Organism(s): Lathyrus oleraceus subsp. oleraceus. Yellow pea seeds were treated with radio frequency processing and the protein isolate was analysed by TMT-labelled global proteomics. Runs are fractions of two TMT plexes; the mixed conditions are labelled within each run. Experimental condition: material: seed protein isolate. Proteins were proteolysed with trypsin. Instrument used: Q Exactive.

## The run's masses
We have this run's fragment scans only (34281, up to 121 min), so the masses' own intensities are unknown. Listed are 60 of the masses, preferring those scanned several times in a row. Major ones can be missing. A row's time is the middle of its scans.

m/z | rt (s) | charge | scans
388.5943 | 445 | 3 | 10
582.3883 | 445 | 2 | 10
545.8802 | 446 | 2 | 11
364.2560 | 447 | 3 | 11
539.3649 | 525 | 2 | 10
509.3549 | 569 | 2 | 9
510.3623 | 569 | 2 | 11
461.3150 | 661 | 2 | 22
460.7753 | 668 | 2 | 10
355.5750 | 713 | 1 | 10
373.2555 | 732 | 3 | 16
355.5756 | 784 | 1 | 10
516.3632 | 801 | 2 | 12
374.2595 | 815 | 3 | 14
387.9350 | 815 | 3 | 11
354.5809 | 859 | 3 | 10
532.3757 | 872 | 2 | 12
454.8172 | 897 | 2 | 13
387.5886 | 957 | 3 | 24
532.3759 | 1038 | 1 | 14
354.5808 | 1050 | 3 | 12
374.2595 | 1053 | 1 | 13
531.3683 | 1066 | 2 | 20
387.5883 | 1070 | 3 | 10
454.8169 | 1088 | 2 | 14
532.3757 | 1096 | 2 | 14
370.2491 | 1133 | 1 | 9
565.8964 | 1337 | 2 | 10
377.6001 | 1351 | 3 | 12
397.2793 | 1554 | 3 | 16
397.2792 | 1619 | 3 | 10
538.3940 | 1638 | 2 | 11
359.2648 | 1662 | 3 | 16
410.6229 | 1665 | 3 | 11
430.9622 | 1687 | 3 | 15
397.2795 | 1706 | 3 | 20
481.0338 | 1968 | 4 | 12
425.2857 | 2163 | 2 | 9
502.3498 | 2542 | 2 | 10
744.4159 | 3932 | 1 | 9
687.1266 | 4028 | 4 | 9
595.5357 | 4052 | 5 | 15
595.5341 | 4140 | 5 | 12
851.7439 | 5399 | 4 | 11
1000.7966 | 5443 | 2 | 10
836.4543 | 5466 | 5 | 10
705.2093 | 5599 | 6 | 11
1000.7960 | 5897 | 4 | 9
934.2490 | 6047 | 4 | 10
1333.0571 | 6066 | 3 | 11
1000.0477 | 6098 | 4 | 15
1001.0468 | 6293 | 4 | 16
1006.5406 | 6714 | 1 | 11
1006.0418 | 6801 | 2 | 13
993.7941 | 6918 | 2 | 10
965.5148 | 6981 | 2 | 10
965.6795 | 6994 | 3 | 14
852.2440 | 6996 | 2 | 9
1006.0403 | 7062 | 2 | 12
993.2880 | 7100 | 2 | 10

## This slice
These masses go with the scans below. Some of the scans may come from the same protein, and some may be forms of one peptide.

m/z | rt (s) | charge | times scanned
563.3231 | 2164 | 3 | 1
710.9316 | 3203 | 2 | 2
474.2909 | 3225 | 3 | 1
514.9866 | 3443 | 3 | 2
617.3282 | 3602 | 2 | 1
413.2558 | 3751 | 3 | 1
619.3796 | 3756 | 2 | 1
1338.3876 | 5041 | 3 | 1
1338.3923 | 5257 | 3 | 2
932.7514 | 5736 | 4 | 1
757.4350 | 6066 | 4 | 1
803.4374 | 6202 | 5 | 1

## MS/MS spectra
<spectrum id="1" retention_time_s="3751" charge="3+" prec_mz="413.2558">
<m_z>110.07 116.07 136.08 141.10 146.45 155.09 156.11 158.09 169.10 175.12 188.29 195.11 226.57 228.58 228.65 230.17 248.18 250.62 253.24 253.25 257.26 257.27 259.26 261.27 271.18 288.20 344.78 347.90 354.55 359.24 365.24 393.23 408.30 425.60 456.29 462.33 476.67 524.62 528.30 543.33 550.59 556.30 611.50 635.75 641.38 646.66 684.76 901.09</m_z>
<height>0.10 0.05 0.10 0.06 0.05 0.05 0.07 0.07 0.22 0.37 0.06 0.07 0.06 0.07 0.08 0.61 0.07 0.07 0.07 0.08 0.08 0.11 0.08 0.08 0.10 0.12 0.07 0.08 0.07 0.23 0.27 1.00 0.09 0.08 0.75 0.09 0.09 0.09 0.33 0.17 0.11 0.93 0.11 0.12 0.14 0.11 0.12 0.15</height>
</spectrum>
Top hit: [+229.1629]-YYILPAIR (very strong)
From: Kunitz-type trypsin inhibitor-like 2 protein (PIP20-2, O82711)
Marked peaks: y1 = 175.12, y2 = 288.20, y3 = 359.24, y4 = 456.29, y4++ = 228.65, b1 = 393.23, b2 = 556.30, y1-NH3 = 158.09, y2-NH3 = 271.18, a1 = 365.24, a2 = 528.30, a3 = 641.38, PA-CO internal = 141.10, PA internal = 169.10, immonium Y = 136.08, tag ion = 230.17

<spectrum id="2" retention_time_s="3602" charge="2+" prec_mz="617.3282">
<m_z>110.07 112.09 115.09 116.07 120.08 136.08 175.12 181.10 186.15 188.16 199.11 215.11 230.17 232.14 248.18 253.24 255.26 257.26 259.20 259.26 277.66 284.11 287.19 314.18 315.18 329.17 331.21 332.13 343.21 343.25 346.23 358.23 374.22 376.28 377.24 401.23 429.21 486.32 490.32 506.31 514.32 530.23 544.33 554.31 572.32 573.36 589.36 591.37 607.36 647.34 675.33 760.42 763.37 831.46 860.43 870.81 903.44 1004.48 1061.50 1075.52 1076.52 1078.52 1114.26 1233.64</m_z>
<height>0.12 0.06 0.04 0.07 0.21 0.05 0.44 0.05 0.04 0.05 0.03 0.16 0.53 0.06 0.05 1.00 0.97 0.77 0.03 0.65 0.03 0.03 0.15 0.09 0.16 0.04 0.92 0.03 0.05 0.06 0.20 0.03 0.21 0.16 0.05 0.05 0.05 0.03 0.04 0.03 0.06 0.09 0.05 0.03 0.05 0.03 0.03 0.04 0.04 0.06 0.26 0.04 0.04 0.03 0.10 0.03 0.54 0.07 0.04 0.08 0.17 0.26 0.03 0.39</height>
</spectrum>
Top hit: [+229.1629]-GSPTCLDVGR (strong)
From: Kunitz-type trypsin inhibitor-like 2 protein (PIP20-2, O82711) (or a close relative)
Marked peaks: y1 = 175.12, y2 = 232.14, y3 = 331.21, y7 = 763.37, y8 = 860.43, b1 = 287.19, b2 = 374.22, b4 = 572.32, b5 = 675.33, b7 = 903.44, y2-NH3 = 215.11, y3-NH3 = 314.18, y4-NH3 = 429.21, b4-H2O = 554.31, a1 = 259.20, a2 = 346.23, a4 = 544.33, a5 = 647.34, p = 1233.64, CLD internal = 332.13, PTCLD internal = 530.23, immonium R-NH3 = 112.09, tag ion = 230.17

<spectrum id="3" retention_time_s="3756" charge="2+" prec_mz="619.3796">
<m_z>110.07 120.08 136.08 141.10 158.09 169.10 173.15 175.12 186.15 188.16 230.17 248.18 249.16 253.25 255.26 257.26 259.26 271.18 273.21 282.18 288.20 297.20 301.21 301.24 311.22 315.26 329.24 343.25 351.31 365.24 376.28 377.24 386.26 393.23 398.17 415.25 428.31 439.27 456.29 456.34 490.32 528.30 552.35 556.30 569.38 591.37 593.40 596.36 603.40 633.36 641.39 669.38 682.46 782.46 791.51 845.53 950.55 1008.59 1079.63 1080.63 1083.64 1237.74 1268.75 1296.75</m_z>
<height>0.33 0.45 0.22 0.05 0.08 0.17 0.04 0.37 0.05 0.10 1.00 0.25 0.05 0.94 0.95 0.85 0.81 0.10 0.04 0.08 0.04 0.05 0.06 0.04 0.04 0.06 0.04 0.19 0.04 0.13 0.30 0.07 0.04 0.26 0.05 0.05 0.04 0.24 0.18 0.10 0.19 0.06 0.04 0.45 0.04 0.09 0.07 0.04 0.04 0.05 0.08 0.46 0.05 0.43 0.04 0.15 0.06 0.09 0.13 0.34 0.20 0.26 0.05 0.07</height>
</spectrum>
The same neutral mass as scan 1, in a different charge state and at about the same time. Recurring here: scan 1's b1, b2, y1, y2 and y4.
Top hit: [+229.1629]-YYILPAIR (very strong)
From: Kunitz-type trypsin inhibitor-like 2 protein (PIP20-2, O82711)
Marked peaks: y1 = 175.12, y2 = 288.20, y4 = 456.29, y5 = 569.38, y6 = 682.46, y7 = 845.53, b1 = 393.23, b2 = 556.30, b3 = 669.38, b4 = 782.46, b6 = 950.55, y1-NH3 = 158.09, y2-NH3 = 271.18, y4-NH3 = 439.27, y5-NH3 = 552.35, a1 = 365.24, a2 = 528.30, a3 = 641.39, p = 1237.74, LPA internal = 282.18, immonium Y = 136.08, tag ion = 230.17

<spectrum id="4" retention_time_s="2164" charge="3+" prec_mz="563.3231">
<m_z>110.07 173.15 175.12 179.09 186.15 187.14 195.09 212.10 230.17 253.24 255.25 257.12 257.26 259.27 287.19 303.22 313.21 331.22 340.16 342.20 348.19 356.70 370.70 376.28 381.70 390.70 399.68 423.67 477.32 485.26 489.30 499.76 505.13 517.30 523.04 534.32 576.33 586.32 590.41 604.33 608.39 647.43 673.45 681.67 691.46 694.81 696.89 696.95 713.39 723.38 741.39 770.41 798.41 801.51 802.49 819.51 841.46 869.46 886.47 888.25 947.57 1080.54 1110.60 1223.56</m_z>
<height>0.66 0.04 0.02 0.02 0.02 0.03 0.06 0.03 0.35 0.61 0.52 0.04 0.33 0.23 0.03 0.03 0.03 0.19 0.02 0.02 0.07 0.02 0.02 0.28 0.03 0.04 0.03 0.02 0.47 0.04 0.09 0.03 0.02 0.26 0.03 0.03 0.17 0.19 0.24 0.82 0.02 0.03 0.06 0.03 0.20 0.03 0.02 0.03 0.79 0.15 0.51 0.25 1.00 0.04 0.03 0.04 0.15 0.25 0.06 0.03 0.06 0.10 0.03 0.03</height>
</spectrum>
Top hit: [+229.1629]-TWSHGAQTLTK[+229.1629] (very strong)
From: ER membrane protein complex subunit 10 (KIW84_033402, A0A9D4XWJ2)
Marked peaks: y1 = 376.28, y2 = 477.32, y3 = 590.41, y4 = 691.46, y5 = 819.51, y7 = 947.57, b1 = 331.22, b2 = 517.30, b3 = 604.33, b4 = 741.39, b5 = 798.41, y3-NH3++ = 287.19, y4-H2O = 673.45, y5-H2O = 801.51, y5-NH3 = 802.49, b3-H2O = 586.32, b4-H2O = 723.38, b5-H2O++ = 390.70, b8-H2O = 1080.54, a1 = 303.22, a2 = 489.30, a3 = 576.33, a4 = 713.39, a5 = 770.41, HG internal = 195.09, GAQ internal = 257.12, immonium H = 110.07, tag ion = 230.17

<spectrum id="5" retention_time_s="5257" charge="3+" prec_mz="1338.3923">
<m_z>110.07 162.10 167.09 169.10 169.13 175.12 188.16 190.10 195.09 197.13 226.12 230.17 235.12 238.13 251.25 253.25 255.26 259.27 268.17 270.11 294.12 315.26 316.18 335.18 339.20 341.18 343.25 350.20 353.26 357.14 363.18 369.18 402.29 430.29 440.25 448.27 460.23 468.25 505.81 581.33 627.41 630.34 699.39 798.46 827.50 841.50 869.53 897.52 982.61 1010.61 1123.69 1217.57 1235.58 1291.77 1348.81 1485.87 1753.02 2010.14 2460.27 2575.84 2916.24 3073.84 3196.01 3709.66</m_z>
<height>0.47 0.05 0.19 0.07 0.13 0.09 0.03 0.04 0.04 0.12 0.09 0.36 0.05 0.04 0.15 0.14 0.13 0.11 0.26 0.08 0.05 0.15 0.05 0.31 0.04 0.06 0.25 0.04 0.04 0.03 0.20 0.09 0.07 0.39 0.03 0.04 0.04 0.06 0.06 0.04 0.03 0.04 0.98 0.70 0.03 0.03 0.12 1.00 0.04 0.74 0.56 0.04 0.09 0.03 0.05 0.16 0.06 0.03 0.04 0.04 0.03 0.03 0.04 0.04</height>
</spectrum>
Top hit: [+229.1629]-LSPGDVVIIPAGHPVAITASSNLNLLAFGINAENNER (strong)
From: Cvc protein (cvc, B0BCJ6, Lathyrus oleraceus)
Marked peaks: y1 = 175.12, b1 = 343.25, b2 = 430.29, b5 = 699.39, b6 = 798.46, b7 = 897.52, b8 = 1010.61, b9 = 1123.69, b11 = 1291.77, b12 = 1348.81, b13 = 1485.87, b15++ = 841.50, b16 = 1753.02, a1 = 315.26, a2 = 402.29, a7 = 869.53, a8 = 982.61, GH-CO internal = 167.09, PA internal = 169.10, PV-CO internal = 169.13, GH internal = 195.09, PV internal = 197.13, PAG internal = 226.12, HP internal = 235.12, PVA internal = 268.17, PGD internal = 270.11, IPAG internal = 339.20, SPGD internal = 357.14, PAGH internal = 363.18, PGDV internal = 369.18, PAGHP internal = 460.23, PGDVV internal = 468.25, PGDVVI internal = 581.33, immonium H = 110.07, tag ion = 230.17

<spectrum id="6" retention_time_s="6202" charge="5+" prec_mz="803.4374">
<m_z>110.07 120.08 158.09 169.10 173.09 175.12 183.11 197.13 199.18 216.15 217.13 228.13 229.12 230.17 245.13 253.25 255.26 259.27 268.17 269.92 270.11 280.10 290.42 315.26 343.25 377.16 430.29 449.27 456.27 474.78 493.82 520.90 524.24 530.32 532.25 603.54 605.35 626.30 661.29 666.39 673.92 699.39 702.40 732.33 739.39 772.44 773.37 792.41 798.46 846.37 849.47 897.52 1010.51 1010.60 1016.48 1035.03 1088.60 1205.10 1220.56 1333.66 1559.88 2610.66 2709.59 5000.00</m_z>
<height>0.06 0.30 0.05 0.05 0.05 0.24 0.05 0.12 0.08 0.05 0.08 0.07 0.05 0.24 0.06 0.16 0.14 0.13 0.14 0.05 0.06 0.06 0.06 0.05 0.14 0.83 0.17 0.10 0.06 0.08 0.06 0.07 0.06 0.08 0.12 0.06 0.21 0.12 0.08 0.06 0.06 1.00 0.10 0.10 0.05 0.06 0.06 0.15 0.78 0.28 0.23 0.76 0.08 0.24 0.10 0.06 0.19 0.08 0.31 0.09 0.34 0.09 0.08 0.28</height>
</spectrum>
The same neutral mass as scan 5, at another charge, but 16 min later. Shared peaks include that scan's b1, b2, b5, b6, b7 and b8.
Top hit: [+229.1629]-LSPGDVVIIPAGHPVAITASSNLNLLAFGINAENNER (strong)
From: Cvc protein (cvc, B0BCJ6, Lathyrus oleraceus)
Marked peaks: y4 = 532.25, y5 = 661.29, y6 = 732.33, y7 = 846.37, y9 = 1016.48, b1 = 343.25, b2 = 430.29, b5 = 699.39, b6 = 798.46, b7 = 897.52, b8 = 1010.60, y1-NH3 = 158.09, a1 = 315.26, PA internal = 169.10, TA internal = 173.09, PV internal = 197.13, NL internal = 228.13, PVA internal = 268.17, PGD internal = 270.11, immonium H = 110.07, immonium F = 120.08, tag ion = 230.17

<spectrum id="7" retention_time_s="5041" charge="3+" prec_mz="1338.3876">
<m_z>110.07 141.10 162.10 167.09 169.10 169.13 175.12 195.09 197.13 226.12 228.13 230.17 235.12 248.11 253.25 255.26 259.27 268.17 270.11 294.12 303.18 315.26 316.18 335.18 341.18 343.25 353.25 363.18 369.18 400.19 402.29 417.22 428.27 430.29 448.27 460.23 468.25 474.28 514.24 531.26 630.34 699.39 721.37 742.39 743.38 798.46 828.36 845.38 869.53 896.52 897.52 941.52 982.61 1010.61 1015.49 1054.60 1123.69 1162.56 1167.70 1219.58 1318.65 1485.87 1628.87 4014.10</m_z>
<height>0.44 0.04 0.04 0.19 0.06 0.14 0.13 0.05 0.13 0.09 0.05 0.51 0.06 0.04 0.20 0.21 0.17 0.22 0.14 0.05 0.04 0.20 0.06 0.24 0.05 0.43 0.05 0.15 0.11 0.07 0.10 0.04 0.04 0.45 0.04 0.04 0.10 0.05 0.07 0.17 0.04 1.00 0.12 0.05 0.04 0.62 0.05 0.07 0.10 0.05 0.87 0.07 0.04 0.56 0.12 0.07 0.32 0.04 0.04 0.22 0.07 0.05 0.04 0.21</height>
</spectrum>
The same neutral mass as scan 6, in a different charge state, but 19 min earlier. Recurring here: scan 6's b1, b2, b5, b6, b7 and b8.
Top hit: [+229.1629]-LSPGDVVIIPAGHPVAITASSNLNLLAFGINAENNER (strong)
From: Cvc protein (cvc, B0BCJ6, Lathyrus oleraceus)
Marked peaks: y1 = 175.12, b1 = 343.25, b2 = 430.29, b5 = 699.39, b6 = 798.46, b7 = 897.52, b8 = 1010.61, b9 = 1123.69, b13 = 1485.87, y3-H2O = 400.19, y4-H2O = 514.24, y7-H2O = 828.36, y19-NH3++ = 1015.49, a1 = 315.26, a2 = 402.29, a7 = 869.53, a8 = 982.61, PA-CO internal = 141.10, GH-CO internal = 167.09, PA internal = 169.10, PV-CO internal = 169.13, GH internal = 195.09, PV internal = 197.13, PAG internal = 226.12, NL internal = 228.13, HP internal = 235.12, PVA internal = 268.17, PGD internal = 270.11, PAGH internal = 363.18, PGDV internal = 369.18, PAGHP internal = 460.23, PGDVV internal = 468.25, immonium H = 110.07, tag ion = 230.17

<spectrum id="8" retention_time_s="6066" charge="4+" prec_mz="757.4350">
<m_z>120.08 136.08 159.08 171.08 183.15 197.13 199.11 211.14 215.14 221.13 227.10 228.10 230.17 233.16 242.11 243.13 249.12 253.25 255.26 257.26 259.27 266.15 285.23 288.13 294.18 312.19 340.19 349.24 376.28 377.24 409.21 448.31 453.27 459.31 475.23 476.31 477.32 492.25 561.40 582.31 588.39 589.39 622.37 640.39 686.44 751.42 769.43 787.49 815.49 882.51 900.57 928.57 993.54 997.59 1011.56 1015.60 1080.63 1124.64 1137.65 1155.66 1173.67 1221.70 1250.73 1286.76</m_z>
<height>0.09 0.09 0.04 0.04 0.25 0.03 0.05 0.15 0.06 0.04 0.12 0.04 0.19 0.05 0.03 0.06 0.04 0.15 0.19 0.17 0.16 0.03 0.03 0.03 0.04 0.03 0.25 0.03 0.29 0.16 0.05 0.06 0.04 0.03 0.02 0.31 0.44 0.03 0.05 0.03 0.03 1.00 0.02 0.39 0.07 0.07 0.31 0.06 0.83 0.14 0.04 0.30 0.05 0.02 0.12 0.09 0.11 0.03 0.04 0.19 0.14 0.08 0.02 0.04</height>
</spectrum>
Top hit: [+229.1629]-FVIPEISTGIIFTGTPIEIEYTK[+229.1629] (very strong)
From: a variant or close relative of Kunitz-type trypsin inhibitor-like 2 protein (PIP20-2, O82711)
Marked peaks: y1 = 376.28, y2 = 477.32, y3 = 640.39, y4 = 769.43, y5 = 882.51, y6 = 1011.56, y7 = 1124.64, y8 = 1221.70, b1 = 377.24, b2 = 476.31, b3 = 589.39, b4 = 686.44, b5 = 815.49, b6 = 928.57, b7 = 1015.60, b9 = 1173.67, b10 = 1286.76, y2-H2O = 459.31, y3-H2O = 622.37, y4-H2O = 751.42, y6-H2O = 993.54, b7-H2O = 997.59, b9-H2O = 1155.66, a1 = 349.24, a2 = 448.31, a3 = 561.40, a5 = 787.49, a6 = 900.57, TG internal = 159.08, IP-CO internal = 183.15, TP internal = 199.11, IP internal = 211.14, EI-CO internal = 215.14, FT-CO internal = 221.13, PE internal = 227.10, EI internal = 243.13, FT internal = 249.12, TPI-H2O internal = 294.18, TPI internal = 312.19, IPE internal = 340.19, IPEI internal = 453.27, PIEIE internal = 582.31, immonium F = 120.08, immonium Y = 136.08, tag ion = 230.17

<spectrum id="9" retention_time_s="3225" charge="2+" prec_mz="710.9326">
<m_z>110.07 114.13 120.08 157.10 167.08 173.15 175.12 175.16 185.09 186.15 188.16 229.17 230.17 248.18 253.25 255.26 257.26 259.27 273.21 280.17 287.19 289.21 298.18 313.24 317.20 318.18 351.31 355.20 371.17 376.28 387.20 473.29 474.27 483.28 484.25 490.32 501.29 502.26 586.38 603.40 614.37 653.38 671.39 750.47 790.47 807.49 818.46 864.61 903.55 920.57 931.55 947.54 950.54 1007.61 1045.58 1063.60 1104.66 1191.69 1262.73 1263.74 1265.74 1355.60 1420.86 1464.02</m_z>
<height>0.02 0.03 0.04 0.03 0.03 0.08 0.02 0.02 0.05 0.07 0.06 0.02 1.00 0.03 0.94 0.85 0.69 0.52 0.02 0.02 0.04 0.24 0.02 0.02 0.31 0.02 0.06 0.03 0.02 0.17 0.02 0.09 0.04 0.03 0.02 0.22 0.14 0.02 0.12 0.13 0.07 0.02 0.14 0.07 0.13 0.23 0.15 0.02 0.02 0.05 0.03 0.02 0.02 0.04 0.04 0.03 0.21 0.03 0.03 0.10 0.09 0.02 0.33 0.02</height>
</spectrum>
Top hit: [+229.1629]-SPSIGFINK[+229.1629] (very strong)
From: E2 ubiquitin-conjugating enzyme (KIW84_045300, A0A9D5AU18)
Marked peaks: y1 = 376.28, y2 = 490.32, y3 = 603.40, y4 = 750.47, y5 = 807.49, y6 = 920.57, y7 = 1007.61, y8 = 1104.66, b1 = 317.20, b3 = 501.29, b4 = 614.37, b5 = 671.39, b6 = 818.46, b7 = 931.55, b8 = 1045.58, y3-NH3 = 586.38, y5-NH3 = 790.47, y6-NH3 = 903.55, b3-H2O = 483.28, b5-H2O = 653.38, a1 = 289.21, a3 = 473.29, p = 1420.86, PSI-H2O internal = 280.17, PSI internal = 298.18, IGF internal = 318.18, PSIG internal = 355.20, PSIGF internal = 502.26, immonium F = 120.08, tag ion = 230.17

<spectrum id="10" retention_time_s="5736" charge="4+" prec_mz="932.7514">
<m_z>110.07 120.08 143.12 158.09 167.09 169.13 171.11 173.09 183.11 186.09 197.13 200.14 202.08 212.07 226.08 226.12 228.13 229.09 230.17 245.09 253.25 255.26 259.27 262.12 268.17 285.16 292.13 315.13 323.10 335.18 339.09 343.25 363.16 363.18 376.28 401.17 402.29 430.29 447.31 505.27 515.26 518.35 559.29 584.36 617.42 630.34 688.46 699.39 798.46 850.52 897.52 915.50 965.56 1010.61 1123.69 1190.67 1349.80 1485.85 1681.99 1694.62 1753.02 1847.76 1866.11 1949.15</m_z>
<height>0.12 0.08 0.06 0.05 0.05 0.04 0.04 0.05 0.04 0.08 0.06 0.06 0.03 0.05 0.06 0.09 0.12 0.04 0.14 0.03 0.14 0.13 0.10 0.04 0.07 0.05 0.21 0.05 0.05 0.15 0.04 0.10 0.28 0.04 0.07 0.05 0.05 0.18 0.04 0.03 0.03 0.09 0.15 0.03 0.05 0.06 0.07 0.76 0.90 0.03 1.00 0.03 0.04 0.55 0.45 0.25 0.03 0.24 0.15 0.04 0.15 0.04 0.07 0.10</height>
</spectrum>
Compared with scan 7, the neutral mass is about 285.16 Da lighter. The peaks in common include that scan's b1, b2, b5, b6, b7, b8 and b9.
Top hit: [+229.1629]-LSPGDVVIIPAGHPVAITASSNLNLLAFGINAENN (strong)
From: Cvc protein (cvc, B0BCJ6, Lathyrus oleraceus)
Marked peaks: b1 = 343.25, b2 = 430.29, b4 = 584.36, b5 = 699.39, b6 = 798.46, b7 = 897.52, b8 = 1010.61, b9 = 1123.69, b15 = 1681.99, b16 = 1753.02, b17 = 1866.11, y2-H2O = 229.09, b18-H2O = 1949.15, a2 = 402.29, VA-CO internal = 143.12, NA-CO internal = 158.09, PV-CO internal = 169.13, VA internal = 171.11, TA internal = 173.09, NA internal = 186.09, PV internal = 197.13, NL-CO internal = 200.14, SN internal = 202.08, PAG internal = 226.12, NL internal = 228.13, PVA internal = 268.17, GIN internal = 285.16, NAE internal = 315.13, immonium H = 110.07, immonium F = 120.08, tag ion = 230.17

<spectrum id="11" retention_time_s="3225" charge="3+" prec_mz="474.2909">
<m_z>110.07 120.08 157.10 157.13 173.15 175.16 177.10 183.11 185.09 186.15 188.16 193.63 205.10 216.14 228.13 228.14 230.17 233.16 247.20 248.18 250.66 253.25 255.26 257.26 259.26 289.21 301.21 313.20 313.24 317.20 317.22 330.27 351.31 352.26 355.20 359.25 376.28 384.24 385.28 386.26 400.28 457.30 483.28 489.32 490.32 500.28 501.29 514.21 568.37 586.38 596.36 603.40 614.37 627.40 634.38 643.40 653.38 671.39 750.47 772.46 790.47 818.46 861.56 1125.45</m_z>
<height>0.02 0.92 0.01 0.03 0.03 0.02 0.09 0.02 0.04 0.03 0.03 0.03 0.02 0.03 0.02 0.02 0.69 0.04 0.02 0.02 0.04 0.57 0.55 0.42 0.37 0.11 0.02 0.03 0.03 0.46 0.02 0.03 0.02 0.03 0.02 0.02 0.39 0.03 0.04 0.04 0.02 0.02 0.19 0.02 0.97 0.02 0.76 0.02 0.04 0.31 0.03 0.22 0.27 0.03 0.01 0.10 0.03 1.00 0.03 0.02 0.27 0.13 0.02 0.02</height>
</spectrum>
Same neutral mass as scan 9, in a different charge state and at about the same time. Recurring here: that scan's b3, b4, b5, b6, y1, y2, y3 and y4.
Top hit: [+229.1629]-SPSIGFINK[+229.1629] (very strong)
From: E2 ubiquitin-conjugating enzyme (KIW84_045300, A0A9D5AU18)
Marked peaks: y1 = 376.28, y2 = 490.32, y3 = 603.40, y4 = 750.47, b1 = 317.20, b3 = 501.29, b4 = 614.37, b5 = 671.39, b6 = 818.46, y1-NH3 = 359.25, y3-NH3 = 586.38, y5-NH3 = 790.47, b3-H2O = 483.28, b4-H2O = 596.36, b5-H2O = 653.38, a1 = 289.21, a2 = 386.26, a5 = 643.40, PS-CO internal = 157.10, GF-CO internal = 177.10, PS internal = 185.09, GF internal = 205.10, IN internal = 228.13, PSIG internal = 355.20, immonium F = 120.08, tag ion = 230.17

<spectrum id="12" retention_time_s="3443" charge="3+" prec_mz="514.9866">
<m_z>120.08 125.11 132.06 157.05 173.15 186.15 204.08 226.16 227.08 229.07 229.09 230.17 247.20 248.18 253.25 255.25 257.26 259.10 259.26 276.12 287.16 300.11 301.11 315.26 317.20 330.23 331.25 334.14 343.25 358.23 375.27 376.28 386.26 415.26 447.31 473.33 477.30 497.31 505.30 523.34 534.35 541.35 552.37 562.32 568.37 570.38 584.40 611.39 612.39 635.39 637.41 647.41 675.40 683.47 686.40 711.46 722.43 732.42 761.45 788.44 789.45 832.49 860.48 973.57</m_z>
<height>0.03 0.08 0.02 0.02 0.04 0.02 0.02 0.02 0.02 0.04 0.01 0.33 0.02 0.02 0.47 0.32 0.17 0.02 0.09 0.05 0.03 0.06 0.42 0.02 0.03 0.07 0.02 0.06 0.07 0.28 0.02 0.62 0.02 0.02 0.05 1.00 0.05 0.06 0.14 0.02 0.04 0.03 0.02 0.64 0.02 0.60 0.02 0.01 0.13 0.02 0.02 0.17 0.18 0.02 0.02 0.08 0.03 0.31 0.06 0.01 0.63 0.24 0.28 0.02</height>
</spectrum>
Top hit: [+229.1629]-QFGIGGALPPK[+229.1629] (very strong)
From: 60S ribosomal protein L7a (KIW84_073987, A0A9D4VQZ9)
Marked peaks: y1 = 376.28, y2 = 473.33, y3 = 570.38, y4 = 683.47, b1 = 358.23, b2 = 505.30, b3 = 562.32, b4 = 675.40, b5 = 732.42, b6 = 789.45, b7 = 860.48, b8 = 973.57, y3-H2O = 552.37, a1 = 330.23, a2 = 477.30, a4 = 647.41, a6 = 761.45, a7 = 832.49, immonium F = 120.08, tag ion = 230.17

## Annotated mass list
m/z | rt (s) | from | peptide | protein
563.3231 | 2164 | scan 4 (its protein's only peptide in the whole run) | [+229.1629]-TWSHGAQTLTK[+229.1629] | ER membrane protein complex subunit 10 (A0A9D4XWJ2) (rests on one peptide)
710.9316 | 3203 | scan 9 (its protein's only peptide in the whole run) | [+229.1629]-SPSIGFINK[+229.1629] | E2 ubiquitin-conjugating enzyme (A0A9D5AU18) (rests on one peptide)
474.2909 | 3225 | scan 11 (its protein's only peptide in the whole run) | [+229.1629]-SPSIGFINK[+229.1629] | E2 ubiquitin-conjugating enzyme (A0A9D5AU18) (rests on one peptide)
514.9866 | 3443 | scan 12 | [+229.1629]-QFGIGGALPPK[+229.1629] | 60S ribosomal protein L7a (A0A9D4VQZ9)
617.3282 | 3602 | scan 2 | [+229.1629]-GSPTCLDVGR | PIP20-2 (or a close relative)
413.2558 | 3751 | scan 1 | [+229.1629]-YYILPAIR | PIP20-2
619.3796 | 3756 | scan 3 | [+229.1629]-YYILPAIR | PIP20-2
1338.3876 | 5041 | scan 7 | [+229.1629]-LSPGDVVIIPAGHPVAITASSNLNLLAFGINAENNER | cvc
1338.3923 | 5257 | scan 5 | [+229.1629]-LSPGDVVIIPAGHPVAITASSNLNLLAFGINAENNER | cvc
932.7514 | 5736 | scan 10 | [+229.1629]-LSPGDVVIIPAGHPVAITASSNLNLLAFGINAENN | cvc
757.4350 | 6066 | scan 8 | [+229.1629]-FVIPEISTGIIFTGTPIEIEYTK[+229.1629] | a variant or close relative of PIP20-2
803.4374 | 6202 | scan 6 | [+229.1629]-LSPGDVVIIPAGHPVAITASSNLNLLAFGINAENNER | cvc

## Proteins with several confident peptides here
- Scans 1, 2, 3 and 8: 3 peptides of Kunitz-type trypsin inhibitor-like 2 protein (PIP20-2, O82711) or of its close relatives.
- Scans 5, 6, 7 and 10: 2 peptides of Cvc protein (cvc, B0BCJ6, Lathyrus oleraceus). These scans cover residues 527-563 of its 572 residues.